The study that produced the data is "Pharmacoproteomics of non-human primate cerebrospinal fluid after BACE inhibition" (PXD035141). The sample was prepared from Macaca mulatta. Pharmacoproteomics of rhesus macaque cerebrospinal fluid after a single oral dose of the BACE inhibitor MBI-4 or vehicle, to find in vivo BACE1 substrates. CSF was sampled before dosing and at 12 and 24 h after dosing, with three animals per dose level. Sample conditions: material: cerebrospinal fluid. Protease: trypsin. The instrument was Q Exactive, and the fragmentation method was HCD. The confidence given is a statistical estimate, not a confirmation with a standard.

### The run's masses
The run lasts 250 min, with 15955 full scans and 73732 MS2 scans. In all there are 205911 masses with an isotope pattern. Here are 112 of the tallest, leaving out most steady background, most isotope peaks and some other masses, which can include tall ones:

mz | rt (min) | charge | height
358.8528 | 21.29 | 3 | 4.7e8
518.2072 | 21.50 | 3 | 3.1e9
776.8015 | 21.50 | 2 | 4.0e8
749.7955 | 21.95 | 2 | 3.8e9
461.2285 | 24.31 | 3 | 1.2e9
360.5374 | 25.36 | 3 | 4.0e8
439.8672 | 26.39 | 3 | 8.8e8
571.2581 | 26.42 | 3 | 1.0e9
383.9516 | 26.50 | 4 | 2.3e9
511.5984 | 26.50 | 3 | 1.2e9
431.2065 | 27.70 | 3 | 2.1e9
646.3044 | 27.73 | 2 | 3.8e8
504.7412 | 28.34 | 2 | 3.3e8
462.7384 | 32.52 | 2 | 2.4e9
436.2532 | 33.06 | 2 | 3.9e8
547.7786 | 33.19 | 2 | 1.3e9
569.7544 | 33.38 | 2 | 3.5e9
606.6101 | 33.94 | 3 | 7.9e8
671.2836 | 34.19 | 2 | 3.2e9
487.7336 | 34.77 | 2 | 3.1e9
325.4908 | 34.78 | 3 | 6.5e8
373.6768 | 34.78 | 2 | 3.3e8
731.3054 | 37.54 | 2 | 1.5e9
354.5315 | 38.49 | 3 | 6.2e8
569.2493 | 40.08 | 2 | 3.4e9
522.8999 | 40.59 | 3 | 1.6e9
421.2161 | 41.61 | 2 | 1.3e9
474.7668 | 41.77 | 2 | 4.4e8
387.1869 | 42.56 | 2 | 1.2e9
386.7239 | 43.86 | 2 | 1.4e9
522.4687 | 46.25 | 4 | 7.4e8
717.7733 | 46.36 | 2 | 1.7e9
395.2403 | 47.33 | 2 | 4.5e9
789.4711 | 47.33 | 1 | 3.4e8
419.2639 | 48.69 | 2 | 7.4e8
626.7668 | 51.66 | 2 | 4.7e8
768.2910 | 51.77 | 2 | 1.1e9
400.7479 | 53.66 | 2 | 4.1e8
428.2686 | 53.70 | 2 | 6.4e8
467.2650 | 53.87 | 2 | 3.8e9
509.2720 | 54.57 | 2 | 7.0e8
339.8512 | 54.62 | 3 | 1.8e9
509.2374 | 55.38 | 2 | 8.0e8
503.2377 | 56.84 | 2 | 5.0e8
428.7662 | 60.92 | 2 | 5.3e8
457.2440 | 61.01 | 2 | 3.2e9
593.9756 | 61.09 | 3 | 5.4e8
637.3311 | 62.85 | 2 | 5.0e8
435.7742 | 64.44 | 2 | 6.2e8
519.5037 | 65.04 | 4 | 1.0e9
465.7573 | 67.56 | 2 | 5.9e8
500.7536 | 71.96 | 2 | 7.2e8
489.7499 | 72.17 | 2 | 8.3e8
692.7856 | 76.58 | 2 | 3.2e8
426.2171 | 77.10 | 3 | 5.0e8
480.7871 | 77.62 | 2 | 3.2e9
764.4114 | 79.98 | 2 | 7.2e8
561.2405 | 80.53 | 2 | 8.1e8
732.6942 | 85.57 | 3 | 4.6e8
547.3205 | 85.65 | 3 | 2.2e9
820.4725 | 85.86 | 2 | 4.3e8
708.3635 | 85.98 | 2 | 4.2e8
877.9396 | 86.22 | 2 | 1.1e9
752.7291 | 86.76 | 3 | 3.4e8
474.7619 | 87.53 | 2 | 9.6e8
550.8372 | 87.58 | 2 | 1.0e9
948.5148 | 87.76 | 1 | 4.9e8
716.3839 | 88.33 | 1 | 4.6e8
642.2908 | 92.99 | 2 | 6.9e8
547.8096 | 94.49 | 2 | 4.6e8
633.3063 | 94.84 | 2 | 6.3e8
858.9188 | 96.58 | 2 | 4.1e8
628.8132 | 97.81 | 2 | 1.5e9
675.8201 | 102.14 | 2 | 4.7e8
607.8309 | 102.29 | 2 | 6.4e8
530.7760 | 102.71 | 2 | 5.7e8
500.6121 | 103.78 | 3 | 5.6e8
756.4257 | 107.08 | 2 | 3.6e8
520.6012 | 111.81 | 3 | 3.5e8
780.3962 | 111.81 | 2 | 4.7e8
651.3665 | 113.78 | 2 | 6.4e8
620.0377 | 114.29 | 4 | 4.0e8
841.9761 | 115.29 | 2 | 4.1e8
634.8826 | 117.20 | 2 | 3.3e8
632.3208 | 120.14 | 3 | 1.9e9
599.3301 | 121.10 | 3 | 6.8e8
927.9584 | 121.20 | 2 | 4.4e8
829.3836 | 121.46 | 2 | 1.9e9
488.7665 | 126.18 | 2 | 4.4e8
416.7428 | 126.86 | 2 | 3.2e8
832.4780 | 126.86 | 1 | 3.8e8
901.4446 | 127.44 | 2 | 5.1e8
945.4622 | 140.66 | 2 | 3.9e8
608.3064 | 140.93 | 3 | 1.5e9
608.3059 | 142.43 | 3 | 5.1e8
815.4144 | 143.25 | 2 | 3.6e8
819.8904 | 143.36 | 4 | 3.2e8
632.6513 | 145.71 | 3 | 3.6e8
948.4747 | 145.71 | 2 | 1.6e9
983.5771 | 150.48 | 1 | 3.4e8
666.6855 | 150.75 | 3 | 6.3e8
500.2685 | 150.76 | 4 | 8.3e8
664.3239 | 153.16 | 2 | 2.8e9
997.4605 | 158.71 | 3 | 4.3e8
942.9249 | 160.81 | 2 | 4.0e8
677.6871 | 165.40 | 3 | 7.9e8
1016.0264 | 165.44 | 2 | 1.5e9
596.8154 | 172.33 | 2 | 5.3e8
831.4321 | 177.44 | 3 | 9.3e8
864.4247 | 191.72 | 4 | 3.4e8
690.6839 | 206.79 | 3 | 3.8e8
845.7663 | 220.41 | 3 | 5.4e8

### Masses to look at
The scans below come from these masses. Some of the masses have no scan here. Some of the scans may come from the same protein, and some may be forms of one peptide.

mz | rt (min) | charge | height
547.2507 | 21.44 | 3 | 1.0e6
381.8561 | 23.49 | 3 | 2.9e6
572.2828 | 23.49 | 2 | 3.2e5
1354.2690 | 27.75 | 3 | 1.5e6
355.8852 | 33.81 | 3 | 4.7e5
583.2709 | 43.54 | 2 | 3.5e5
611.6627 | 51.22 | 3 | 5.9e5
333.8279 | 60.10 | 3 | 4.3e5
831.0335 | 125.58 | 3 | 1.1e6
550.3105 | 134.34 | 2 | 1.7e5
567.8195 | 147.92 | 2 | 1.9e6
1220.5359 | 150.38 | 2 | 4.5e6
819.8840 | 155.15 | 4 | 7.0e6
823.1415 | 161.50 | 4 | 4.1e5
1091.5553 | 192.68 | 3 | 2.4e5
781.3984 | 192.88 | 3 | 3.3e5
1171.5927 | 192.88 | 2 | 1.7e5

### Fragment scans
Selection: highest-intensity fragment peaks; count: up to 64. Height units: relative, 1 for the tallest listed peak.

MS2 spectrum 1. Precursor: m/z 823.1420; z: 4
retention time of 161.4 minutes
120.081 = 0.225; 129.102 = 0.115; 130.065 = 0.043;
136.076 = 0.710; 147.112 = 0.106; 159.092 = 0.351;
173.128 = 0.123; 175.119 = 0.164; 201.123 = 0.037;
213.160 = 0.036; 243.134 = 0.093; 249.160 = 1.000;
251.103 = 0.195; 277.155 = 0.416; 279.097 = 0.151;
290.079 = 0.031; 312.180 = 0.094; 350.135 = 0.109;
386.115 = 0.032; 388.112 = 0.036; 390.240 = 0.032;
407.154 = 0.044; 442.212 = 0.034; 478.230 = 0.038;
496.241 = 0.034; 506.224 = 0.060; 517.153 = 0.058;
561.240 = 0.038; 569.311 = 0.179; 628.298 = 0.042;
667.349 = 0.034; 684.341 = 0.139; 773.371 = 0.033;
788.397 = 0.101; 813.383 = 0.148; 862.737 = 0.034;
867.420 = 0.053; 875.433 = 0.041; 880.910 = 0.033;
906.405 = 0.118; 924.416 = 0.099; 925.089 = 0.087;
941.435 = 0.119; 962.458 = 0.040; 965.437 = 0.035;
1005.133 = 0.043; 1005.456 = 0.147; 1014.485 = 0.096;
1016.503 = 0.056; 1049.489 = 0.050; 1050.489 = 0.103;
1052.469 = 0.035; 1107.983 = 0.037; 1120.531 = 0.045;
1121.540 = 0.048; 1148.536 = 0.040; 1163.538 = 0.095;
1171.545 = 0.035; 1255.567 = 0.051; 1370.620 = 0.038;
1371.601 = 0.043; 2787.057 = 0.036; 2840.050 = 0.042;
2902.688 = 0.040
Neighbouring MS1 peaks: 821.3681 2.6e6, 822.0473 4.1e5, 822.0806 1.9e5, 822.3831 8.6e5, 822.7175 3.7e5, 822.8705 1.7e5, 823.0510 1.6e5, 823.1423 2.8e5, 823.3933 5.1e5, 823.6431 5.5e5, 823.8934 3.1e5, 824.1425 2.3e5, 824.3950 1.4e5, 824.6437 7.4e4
Call: YILEWC[Carbamidomethyl]VLSDKAPC[Carbamidomethyl]IADWQQEDGTVHR
Posterior probability: 0.98
Source protein: Interleukin-6 receptor subunit beta (IL6ST, F7FXB6)
Explained peaks: 175.119 is y1, 312.180 is y2, 569.311 is y5, 684.341 is y6, 813.383 is y7, 941.435 is y8, 1255.567 is y10, 628.298 is y10++, 1370.620 is y11, 906.405 is y15++, 1163.538 is y20++, 924.416 is y23+++, 1005.133 is y25+++, 277.155 is b2, 390.240 is b3, 788.397 is b13++, 1052.469 is y9-NH3, 249.160 is a2, 173.128 is int. LS-CO, 201.123 is int. LS, 213.160 is int. VL, 243.134 is int. LE, 442.212 is int. APC[Carbamidomethyl]I, 136.076 is immonium Y, 159.092 is immonium W

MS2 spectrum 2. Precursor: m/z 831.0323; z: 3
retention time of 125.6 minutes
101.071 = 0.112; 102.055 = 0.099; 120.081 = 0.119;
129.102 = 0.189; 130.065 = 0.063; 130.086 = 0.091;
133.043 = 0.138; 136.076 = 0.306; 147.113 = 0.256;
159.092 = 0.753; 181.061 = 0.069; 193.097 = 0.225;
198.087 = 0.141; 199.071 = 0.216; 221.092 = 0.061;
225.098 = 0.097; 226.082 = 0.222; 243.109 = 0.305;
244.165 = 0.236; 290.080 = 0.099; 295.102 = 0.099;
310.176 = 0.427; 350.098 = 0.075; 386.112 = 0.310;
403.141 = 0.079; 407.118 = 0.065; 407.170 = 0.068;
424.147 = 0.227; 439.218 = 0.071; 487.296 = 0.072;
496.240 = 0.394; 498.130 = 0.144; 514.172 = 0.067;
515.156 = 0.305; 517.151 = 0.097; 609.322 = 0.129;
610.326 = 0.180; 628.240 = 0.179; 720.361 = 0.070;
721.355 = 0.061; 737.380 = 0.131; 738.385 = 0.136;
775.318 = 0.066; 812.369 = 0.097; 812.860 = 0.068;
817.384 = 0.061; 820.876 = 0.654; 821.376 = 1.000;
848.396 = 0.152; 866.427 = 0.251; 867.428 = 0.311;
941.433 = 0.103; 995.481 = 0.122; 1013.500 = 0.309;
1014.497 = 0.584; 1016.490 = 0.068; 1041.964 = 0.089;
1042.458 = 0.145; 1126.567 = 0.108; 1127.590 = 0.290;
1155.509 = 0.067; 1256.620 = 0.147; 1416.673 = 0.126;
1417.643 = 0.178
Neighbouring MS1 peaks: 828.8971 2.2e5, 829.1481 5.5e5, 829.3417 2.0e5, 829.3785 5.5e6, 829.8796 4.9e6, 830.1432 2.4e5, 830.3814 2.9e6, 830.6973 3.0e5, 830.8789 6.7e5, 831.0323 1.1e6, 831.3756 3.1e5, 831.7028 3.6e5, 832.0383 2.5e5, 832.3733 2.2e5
Call: GYWSDWSEEANGITYEDRPSK with an M+1 precursor
Posterior probability: 0.90
Source protein: Interleukin-6 receptor subunit beta (IL6ST, F7FXB6)
Explained peaks: 147.113 is y1, 487.296 is y4, 995.481 is y8, 848.396 is y15++, 941.433 is y16++, 1042.458 is y18++, 221.092 is b2, 407.170 is b3, 129.102 is y1-H2O, 130.086 is y1-NH3, 193.097 is a2, 102.055 is immonium E, 136.076 is immonium Y, 159.092 is immonium W

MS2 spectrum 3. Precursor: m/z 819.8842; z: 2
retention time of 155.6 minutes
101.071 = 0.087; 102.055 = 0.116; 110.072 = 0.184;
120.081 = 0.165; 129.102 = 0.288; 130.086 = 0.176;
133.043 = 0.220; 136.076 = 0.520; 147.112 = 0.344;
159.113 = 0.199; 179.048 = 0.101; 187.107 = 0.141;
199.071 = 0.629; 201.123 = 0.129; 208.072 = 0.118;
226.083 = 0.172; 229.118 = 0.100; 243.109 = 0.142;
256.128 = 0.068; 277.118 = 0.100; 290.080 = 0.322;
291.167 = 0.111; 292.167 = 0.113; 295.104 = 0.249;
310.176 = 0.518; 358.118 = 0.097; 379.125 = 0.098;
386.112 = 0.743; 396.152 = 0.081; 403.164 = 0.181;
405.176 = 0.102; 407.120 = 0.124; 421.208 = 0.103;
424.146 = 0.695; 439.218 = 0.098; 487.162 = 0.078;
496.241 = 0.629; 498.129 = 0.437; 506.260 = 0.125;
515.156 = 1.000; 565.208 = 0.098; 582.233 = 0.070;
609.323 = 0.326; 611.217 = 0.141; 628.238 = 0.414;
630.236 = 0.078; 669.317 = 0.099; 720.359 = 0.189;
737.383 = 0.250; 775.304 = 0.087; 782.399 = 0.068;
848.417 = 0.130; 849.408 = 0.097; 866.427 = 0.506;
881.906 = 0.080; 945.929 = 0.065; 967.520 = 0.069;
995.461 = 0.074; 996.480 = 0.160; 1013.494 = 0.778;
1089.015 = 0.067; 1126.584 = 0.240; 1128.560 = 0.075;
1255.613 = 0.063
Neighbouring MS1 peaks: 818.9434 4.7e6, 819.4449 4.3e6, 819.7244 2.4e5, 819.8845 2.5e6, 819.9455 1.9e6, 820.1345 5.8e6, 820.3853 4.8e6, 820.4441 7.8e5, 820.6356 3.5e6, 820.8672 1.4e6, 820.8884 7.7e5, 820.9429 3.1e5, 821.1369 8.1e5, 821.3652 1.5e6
Call: not identified

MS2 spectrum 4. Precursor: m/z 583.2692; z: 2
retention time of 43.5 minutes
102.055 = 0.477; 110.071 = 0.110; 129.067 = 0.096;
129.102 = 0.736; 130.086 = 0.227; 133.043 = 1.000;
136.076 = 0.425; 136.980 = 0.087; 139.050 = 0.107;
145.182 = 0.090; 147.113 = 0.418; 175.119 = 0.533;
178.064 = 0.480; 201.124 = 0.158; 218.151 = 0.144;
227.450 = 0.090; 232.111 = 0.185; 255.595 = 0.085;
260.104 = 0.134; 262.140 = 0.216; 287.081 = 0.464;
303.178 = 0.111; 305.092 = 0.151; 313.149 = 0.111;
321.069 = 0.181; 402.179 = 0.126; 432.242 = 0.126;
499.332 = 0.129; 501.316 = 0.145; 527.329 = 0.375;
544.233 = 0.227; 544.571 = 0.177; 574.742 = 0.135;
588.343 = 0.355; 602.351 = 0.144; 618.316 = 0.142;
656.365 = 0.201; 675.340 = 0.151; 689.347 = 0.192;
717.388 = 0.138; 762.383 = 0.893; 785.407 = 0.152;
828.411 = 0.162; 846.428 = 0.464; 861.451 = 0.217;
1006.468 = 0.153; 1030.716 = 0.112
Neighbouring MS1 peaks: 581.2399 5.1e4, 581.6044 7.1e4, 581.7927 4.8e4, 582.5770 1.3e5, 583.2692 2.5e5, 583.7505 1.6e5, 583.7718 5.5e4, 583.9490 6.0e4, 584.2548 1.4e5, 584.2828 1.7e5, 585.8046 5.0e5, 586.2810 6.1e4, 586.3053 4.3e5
Call: GSC[Carbamidomethyl]VC[Carbamidomethyl]VAAVDK
Posterior probability: 0.99
Source protein: C3 and PZP-like alpha-2-macroglobulin domain-containing protein 8 (EGK_10287, G7NMQ3)
Explained peaks: 147.113 is y1, 262.140 is y2, 432.242 is y4, 602.351 is y6, 762.383 is y7, 861.451 is y8, 305.092 is b3, 129.102 is y1-H2O, 130.086 is y1-NH3, 287.081 is b3-H2O, 402.179 is int. C[Carbamidomethyl]VAA, 133.043 is immonium C(cam)

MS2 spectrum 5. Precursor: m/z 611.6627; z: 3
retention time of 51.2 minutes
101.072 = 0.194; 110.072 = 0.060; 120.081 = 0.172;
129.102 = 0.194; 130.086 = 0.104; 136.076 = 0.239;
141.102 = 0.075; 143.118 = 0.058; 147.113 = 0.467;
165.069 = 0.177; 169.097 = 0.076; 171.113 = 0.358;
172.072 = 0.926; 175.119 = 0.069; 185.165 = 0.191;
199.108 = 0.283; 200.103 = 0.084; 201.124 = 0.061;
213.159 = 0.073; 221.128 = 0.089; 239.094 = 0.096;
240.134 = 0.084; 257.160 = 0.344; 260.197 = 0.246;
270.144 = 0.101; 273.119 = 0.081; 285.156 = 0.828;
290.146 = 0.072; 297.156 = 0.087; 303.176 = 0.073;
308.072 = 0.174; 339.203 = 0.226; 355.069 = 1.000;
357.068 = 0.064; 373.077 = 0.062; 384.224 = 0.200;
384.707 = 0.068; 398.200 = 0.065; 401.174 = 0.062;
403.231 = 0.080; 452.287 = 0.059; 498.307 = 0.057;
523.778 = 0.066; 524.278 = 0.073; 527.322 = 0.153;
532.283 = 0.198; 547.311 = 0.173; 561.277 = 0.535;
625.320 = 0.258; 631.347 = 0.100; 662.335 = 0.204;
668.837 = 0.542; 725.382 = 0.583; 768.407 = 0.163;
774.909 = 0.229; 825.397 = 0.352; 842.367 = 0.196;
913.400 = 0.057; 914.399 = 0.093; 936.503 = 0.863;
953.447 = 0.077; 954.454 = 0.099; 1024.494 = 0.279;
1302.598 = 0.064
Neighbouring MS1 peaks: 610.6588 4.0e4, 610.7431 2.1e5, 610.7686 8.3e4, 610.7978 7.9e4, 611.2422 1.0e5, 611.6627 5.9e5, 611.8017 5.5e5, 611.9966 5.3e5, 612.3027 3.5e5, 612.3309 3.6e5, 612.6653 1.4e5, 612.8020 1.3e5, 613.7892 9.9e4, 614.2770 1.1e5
Call: GNIVLSGQQPAHVTQQR
Posterior probability: 0.99
Source protein: C3 and PZP-like alpha-2-macroglobulin domain-containing protein 8 (EGK_10287, G7NMQ3)
Explained peaks: 175.119 is y1, 303.176 is y2, 532.283 is y4, 631.347 is y5, 768.407 is y6, 384.707 is y6++, 936.503 is y8, 625.320 is y11++, 668.837 is y12++, 725.382 is y13++, 774.909 is y14++, 172.072 is b2, 285.156 is b3, 384.224 is b4, 523.778 is y9-H2O++, 524.278 is y9-NH3++, 257.160 is a3, 141.102 is int. PA-CO, 169.097 is int. PA, 185.165 is int. IV-CO, 201.124 is int. LS, 213.159 is int. IV, 273.119 is int. SGQ, 297.156 is int. QPA, 401.174 is int. SGQQ, 101.072 is immonium Q, 110.072 is immonium H

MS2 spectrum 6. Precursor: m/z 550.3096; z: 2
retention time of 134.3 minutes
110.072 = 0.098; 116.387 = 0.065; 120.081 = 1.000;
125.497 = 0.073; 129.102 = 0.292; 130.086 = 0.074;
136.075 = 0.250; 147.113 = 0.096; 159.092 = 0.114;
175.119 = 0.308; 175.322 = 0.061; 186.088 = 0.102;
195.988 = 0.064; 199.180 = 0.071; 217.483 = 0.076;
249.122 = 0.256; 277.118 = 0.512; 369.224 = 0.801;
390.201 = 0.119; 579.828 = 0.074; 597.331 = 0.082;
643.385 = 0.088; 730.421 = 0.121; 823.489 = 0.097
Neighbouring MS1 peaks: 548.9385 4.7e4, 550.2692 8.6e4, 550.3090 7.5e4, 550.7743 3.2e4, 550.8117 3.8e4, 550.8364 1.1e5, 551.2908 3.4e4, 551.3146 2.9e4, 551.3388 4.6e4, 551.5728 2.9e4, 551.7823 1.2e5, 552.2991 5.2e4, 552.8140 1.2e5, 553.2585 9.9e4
Call: FELLIDPPR
Posterior probability: 0.98
Source protein: C3 and PZP-like alpha-2-macroglobulin domain-containing protein 8 (EGK_10287, G7NMQ3)
Explained peaks: 175.119 is y1, 369.224 is y3, 597.331 is y5, 277.118 is b2, 390.201 is b3, 249.122 is a2, 120.081 is immonium F

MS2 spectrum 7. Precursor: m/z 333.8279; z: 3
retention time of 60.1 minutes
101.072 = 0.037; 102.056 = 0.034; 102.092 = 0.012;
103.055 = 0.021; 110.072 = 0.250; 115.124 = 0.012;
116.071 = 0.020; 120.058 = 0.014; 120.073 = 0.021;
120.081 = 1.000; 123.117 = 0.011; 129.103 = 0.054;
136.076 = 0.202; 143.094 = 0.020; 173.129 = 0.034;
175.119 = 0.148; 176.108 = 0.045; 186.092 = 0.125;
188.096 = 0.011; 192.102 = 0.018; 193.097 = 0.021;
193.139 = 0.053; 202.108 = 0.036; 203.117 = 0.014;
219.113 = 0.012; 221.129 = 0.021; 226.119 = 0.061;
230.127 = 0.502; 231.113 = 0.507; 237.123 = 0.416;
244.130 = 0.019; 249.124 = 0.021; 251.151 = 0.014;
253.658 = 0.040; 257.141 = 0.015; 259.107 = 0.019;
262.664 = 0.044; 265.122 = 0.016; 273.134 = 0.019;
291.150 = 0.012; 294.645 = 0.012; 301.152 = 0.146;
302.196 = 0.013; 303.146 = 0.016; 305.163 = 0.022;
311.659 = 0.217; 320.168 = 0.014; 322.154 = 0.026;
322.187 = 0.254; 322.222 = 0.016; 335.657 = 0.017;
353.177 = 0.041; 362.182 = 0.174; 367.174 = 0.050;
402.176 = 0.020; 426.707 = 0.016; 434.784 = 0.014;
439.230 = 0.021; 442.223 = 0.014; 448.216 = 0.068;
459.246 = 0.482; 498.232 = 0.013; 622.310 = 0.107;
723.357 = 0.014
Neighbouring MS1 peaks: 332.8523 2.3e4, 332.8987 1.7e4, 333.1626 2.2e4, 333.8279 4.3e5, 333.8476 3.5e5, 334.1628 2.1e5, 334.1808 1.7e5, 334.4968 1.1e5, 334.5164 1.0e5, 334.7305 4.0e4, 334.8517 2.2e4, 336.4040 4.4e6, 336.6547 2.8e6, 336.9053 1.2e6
Call: EFTYHFR
Posterior probability: 0.99
Source protein: Myelin gene regulatory factor (EGK_06134, G7ND09)
Explained peaks: 175.119 is y1, 322.187 is y2, 459.246 is y3, 230.127 is y3++, 622.310 is y4, 311.659 is y4++, 723.357 is y5, 362.182 is y5++, 305.163 is y2-NH3, 442.223 is y3-NH3, 303.146 is y4-NH3++, 353.177 is y5-H2O++, 426.707 is y6-H2O++, 259.107 is b2-H2O, 102.056 is a1, 249.124 is a2, 402.176 is int. TYH, 110.072 is immonium H, 120.081 is immonium F, 136.076 is immonium Y

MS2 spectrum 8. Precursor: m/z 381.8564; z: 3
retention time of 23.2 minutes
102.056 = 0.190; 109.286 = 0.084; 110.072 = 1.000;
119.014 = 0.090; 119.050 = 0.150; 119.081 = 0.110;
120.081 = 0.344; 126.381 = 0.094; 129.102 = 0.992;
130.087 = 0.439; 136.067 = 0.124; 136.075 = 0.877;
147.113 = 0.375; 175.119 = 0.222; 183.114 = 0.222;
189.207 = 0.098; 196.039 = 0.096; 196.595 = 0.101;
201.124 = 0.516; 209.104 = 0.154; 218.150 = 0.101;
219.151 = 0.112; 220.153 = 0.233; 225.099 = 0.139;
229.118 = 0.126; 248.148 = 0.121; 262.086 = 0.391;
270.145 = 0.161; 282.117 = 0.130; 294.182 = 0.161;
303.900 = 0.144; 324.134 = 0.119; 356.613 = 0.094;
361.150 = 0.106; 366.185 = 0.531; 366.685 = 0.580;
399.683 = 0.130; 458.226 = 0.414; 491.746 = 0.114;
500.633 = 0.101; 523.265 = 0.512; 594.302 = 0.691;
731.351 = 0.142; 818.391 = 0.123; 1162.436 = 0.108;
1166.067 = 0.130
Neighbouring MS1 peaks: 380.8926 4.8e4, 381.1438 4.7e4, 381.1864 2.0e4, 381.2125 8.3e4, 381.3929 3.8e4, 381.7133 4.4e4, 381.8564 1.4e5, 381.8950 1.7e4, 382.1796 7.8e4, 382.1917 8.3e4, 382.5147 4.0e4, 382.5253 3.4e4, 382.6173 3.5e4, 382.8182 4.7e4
Call: IDPSHAQGYR
Posterior probability: 0.99
Source protein: Interleukin-6 receptor subunit beta (IL6ST, F7FXB6)
Explained peaks: 175.119 is y1, 523.265 is y4, 594.302 is y5, 366.185 is y6++, 818.391 is y7, 458.226 is y8++, 229.118 is b2, 201.124 is a2, 209.104 is int. HA, 225.099 is int. SH, 110.072 is immonium H, 136.075 is immonium Y

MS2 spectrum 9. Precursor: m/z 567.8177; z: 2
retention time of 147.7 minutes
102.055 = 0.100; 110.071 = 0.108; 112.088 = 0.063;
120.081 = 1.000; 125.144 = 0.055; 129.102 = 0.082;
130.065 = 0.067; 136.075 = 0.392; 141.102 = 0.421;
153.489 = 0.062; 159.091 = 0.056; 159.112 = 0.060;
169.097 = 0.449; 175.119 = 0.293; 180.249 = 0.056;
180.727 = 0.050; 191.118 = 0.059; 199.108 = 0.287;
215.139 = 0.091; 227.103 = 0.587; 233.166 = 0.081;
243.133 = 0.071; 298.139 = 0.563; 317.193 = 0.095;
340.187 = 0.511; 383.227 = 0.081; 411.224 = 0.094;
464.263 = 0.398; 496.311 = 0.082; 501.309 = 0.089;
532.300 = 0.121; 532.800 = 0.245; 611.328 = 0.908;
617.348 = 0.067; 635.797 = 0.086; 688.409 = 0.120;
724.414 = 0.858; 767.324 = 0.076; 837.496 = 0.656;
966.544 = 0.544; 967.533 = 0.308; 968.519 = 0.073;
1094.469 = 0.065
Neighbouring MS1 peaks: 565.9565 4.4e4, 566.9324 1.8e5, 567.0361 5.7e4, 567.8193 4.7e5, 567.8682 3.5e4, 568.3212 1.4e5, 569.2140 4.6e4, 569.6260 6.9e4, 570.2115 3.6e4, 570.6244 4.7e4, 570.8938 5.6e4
Call: APEEVHALLR
Posterior probability: 0.90
Source protein: Dpy-19 like C-mannosyltransferase 3 (DPY19L3, I0FPF3)
Explained peaks: 175.119 is y1, 837.496 is y7, 966.544 is y8, 532.300 is y9++, 169.097 is b2, 298.139 is b3, 141.102 is a2, 102.055 is immonium E, 110.071 is immonium H, 112.088 is immonium R-NH3

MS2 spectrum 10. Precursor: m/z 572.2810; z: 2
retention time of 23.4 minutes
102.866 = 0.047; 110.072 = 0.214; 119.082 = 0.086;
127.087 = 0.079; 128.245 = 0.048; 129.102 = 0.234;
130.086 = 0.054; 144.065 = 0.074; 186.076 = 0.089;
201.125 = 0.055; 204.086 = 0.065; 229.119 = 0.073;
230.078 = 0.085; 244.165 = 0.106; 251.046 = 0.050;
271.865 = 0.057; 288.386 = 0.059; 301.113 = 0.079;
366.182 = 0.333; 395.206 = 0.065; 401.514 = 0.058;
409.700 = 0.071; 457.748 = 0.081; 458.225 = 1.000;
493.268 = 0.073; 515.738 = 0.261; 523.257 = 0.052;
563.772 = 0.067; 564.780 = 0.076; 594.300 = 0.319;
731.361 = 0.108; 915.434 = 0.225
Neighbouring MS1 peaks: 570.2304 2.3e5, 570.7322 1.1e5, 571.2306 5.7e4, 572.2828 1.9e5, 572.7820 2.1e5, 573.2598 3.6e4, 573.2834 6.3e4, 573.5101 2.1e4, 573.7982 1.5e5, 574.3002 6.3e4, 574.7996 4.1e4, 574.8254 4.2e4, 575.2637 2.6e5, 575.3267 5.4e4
The same neutral mass as scan 8, in a different charge state and at about the same time. The peaks in common include that scan's b2, y4, y5, y6++ and y8++.
Call: IDPSHAQGYR
Posterior probability: 0.99
Source protein: Interleukin-6 receptor subunit beta (IL6ST, F7FXB6)
Explained peaks: 395.206 is y3, 523.257 is y4, 594.300 is y5, 731.361 is y6, 366.182 is y6++, 409.700 is y7++, 915.434 is y8, 458.225 is y8++, 515.738 is y9++, 229.119 is b2, 201.125 is a2, 563.772 is precursor-NH3++, 110.072 is immonium H

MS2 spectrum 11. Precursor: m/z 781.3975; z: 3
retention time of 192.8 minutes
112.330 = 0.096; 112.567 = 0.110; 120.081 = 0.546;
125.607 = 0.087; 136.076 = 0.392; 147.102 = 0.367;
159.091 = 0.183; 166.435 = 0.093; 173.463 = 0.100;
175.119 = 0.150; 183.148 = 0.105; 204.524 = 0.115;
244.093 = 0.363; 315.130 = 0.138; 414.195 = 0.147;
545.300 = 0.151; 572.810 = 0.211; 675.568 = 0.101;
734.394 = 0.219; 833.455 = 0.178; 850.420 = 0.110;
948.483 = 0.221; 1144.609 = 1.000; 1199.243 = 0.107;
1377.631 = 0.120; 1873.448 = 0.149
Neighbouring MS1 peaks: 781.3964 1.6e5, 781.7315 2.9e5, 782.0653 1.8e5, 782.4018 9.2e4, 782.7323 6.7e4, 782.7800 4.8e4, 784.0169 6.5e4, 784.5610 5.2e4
Call: NEAVLEWDQLPVDVQNGFIR
Posterior probability: 0.90
Source protein: Interleukin-6 receptor subunit beta (IL6ST, F7FXB6)
Explained peaks: 175.119 is y1, 734.394 is y6, 833.455 is y7, 948.483 is y8, 1144.609 is y10, 572.810 is y10++, 244.093 is b2, 315.130 is b3, 414.195 is b4, 120.081 is immonium F, 159.091 is immonium W

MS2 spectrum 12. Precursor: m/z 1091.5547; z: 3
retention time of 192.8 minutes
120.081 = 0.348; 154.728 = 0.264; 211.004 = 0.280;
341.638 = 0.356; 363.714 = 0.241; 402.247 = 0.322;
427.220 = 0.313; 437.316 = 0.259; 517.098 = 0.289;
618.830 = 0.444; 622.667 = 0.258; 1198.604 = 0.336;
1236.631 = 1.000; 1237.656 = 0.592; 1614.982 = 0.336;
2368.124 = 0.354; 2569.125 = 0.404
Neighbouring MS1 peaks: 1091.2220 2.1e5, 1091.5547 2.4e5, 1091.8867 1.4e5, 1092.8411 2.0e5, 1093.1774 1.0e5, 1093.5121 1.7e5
Call: FSSPTLDLQGEFSPLQSSLPC[Carbamidomethyl]DIHLVNLR with an M+2 precursor
Posterior probability: 0.60
Source protein: Alpha-mannosidase (MAN2A1, H9EVC7), if the peptide is right
Explained peaks: 402.247 is y3, 1236.631 is y10, 618.830 is y10++, 427.220 is int. PTLD, 120.081 is immonium F

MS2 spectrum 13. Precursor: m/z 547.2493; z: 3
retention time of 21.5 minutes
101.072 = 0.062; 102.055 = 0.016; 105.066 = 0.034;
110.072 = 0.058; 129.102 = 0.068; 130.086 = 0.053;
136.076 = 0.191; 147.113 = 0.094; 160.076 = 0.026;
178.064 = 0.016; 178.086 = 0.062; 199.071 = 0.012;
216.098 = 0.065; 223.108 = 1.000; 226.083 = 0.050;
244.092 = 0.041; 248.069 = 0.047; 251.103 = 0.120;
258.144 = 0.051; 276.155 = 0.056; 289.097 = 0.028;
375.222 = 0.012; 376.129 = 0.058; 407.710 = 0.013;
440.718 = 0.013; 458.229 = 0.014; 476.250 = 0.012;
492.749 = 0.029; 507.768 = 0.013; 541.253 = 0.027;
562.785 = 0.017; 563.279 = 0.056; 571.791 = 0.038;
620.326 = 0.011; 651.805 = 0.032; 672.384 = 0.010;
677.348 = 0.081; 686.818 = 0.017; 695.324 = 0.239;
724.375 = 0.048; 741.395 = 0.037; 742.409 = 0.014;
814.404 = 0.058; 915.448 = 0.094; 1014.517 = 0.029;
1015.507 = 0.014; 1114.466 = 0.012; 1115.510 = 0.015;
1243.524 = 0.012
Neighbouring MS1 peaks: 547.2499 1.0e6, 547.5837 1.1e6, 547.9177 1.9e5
Call: SYSC[Carbamidomethyl]QVTHGGSTVEK
Posterior probability: 0.75
Explained peaks: 147.113 is y1, 276.155 is y2, 375.222 is y3, 620.326 is y6, 677.348 is y7, 814.404 is y8, 407.710 is y8++, 915.448 is y9, 458.229 is y9++, 1014.517 is y10, 507.768 is y10++, 571.791 is y11++, 651.805 is y12++, 695.324 is y13++, 251.103 is b2, 129.102 is y1-H2O, 130.086 is y1-NH3, 258.144 is y2-H2O, 562.785 is y11-H2O++, 563.279 is y11-NH3++, 686.818 is y13-NH3++, 223.108 is a2, 541.253 is precursor-H2O+++, 248.069 is int. SC[Carbamidomethyl], 289.097 is int. C[Carbamidomethyl]Q, 376.129 is int. SC[Carbamidomethyl]Q, 101.072 is immonium Q, 102.055 is immonium E, 110.072 is immonium H, 136.076 is immonium Y

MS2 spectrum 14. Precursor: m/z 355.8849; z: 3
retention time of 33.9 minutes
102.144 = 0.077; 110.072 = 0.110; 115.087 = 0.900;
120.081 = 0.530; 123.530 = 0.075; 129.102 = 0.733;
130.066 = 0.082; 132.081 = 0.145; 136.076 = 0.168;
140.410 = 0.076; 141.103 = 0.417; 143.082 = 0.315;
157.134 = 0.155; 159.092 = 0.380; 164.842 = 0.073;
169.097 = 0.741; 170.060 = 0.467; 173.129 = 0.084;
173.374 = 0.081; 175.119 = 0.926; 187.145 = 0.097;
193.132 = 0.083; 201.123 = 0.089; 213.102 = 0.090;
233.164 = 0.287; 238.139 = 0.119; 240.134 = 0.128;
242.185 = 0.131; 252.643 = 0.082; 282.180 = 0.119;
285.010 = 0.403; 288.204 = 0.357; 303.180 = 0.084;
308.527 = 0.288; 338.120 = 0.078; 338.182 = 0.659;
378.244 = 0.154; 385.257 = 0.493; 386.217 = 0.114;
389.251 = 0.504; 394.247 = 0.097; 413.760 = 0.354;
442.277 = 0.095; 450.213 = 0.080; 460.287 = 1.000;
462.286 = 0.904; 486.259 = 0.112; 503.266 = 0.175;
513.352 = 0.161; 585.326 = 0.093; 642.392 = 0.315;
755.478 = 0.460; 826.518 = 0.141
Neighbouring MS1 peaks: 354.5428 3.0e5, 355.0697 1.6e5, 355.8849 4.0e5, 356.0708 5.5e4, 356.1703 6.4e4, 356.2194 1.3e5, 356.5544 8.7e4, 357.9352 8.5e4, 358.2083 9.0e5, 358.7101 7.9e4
Call: AAPALEKPIR
Posterior probability: 0.99
Source protein: C3 and PZP-like alpha-2-macroglobulin domain-containing protein 8 (EGK_10287, G7NMQ3)
Explained peaks: 175.119 is y1, 288.204 is y2, 385.257 is y3, 193.132 is y3++, 513.352 is y4, 642.392 is y5, 755.478 is y6, 378.244 is y6++, 826.518 is y7, 413.760 is y7++, 462.286 is y8++, 308.527 is y8+++, 143.082 is b2, 240.134 is b3, 115.087 is a2, 282.180 is int. PAL

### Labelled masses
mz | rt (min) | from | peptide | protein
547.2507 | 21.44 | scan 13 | SYSC[Carbamidomethyl]QVTHGGSTVEK (uncertain) | -
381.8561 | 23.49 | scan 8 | IDPSHAQGYR | IL6ST
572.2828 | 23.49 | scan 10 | IDPSHAQGYR | IL6ST
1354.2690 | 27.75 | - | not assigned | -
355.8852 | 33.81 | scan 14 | AAPALEKPIR | C3 and PZP-like alpha-2-macroglobulin domain-containing protein 8 (G7NMQ3)
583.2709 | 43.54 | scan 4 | GSC[Carbamidomethyl]VC[Carbamidomethyl]VAAVDK | C3 and PZP-like alpha-2-macroglobulin domain-containing protein 8 (G7NMQ3)
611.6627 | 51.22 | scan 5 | GNIVLSGQQPAHVTQQR | C3 and PZP-like alpha-2-macroglobulin domain-containing protein 8 (G7NMQ3)
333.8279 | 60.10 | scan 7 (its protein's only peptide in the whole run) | EFTYHFR | Myelin gene regulatory factor (G7ND09) (rests on one peptide)
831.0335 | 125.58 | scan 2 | GYWSDWSEEANGITYEDRPSK with an M+1 precursor | IL6ST
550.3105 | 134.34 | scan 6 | FELLIDPPR | C3 and PZP-like alpha-2-macroglobulin domain-containing protein 8 (G7NMQ3)
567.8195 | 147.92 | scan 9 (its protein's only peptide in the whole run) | APEEVHALLR | DPY19L3 (rests on one peptide)
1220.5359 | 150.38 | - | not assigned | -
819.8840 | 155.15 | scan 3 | not assigned | -
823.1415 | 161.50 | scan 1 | YILEWC[Carbamidomethyl]VLSDKAPC[Carbamidomethyl]IADWQQEDGTVHR | IL6ST
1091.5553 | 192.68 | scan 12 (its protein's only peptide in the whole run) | FSSPTLDLQGEFSPLQSSLPC[Carbamidomethyl]DIHLVNLR with an M+2 precursor (uncertain) | MAN2A1, if the peptide is right (rests on one peptide)
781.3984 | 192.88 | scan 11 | NEAVLEWDQLPVDVQNGFIR | IL6ST
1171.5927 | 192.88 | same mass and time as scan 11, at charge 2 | NEAVLEWDQLPVDVQNGFIR | IL6ST

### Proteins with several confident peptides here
- Scans 1, 2, 8, 10 and 11: 4 peptides of Interleukin-6 receptor subunit beta (IL6ST, F7FXB6). These scans cover residues 332-352, 360-369, 477-503 and 557-576 of its 942 residues.
- Scans 4, 5, 6 and 14: 4 peptides of C3 and PZP-like alpha-2-macroglobulin domain-containing protein 8 (EGK_10287, G7NMQ3). These scans cover residues 229-237, 493-509, 513-522 and 612-622 of its 1288 residues.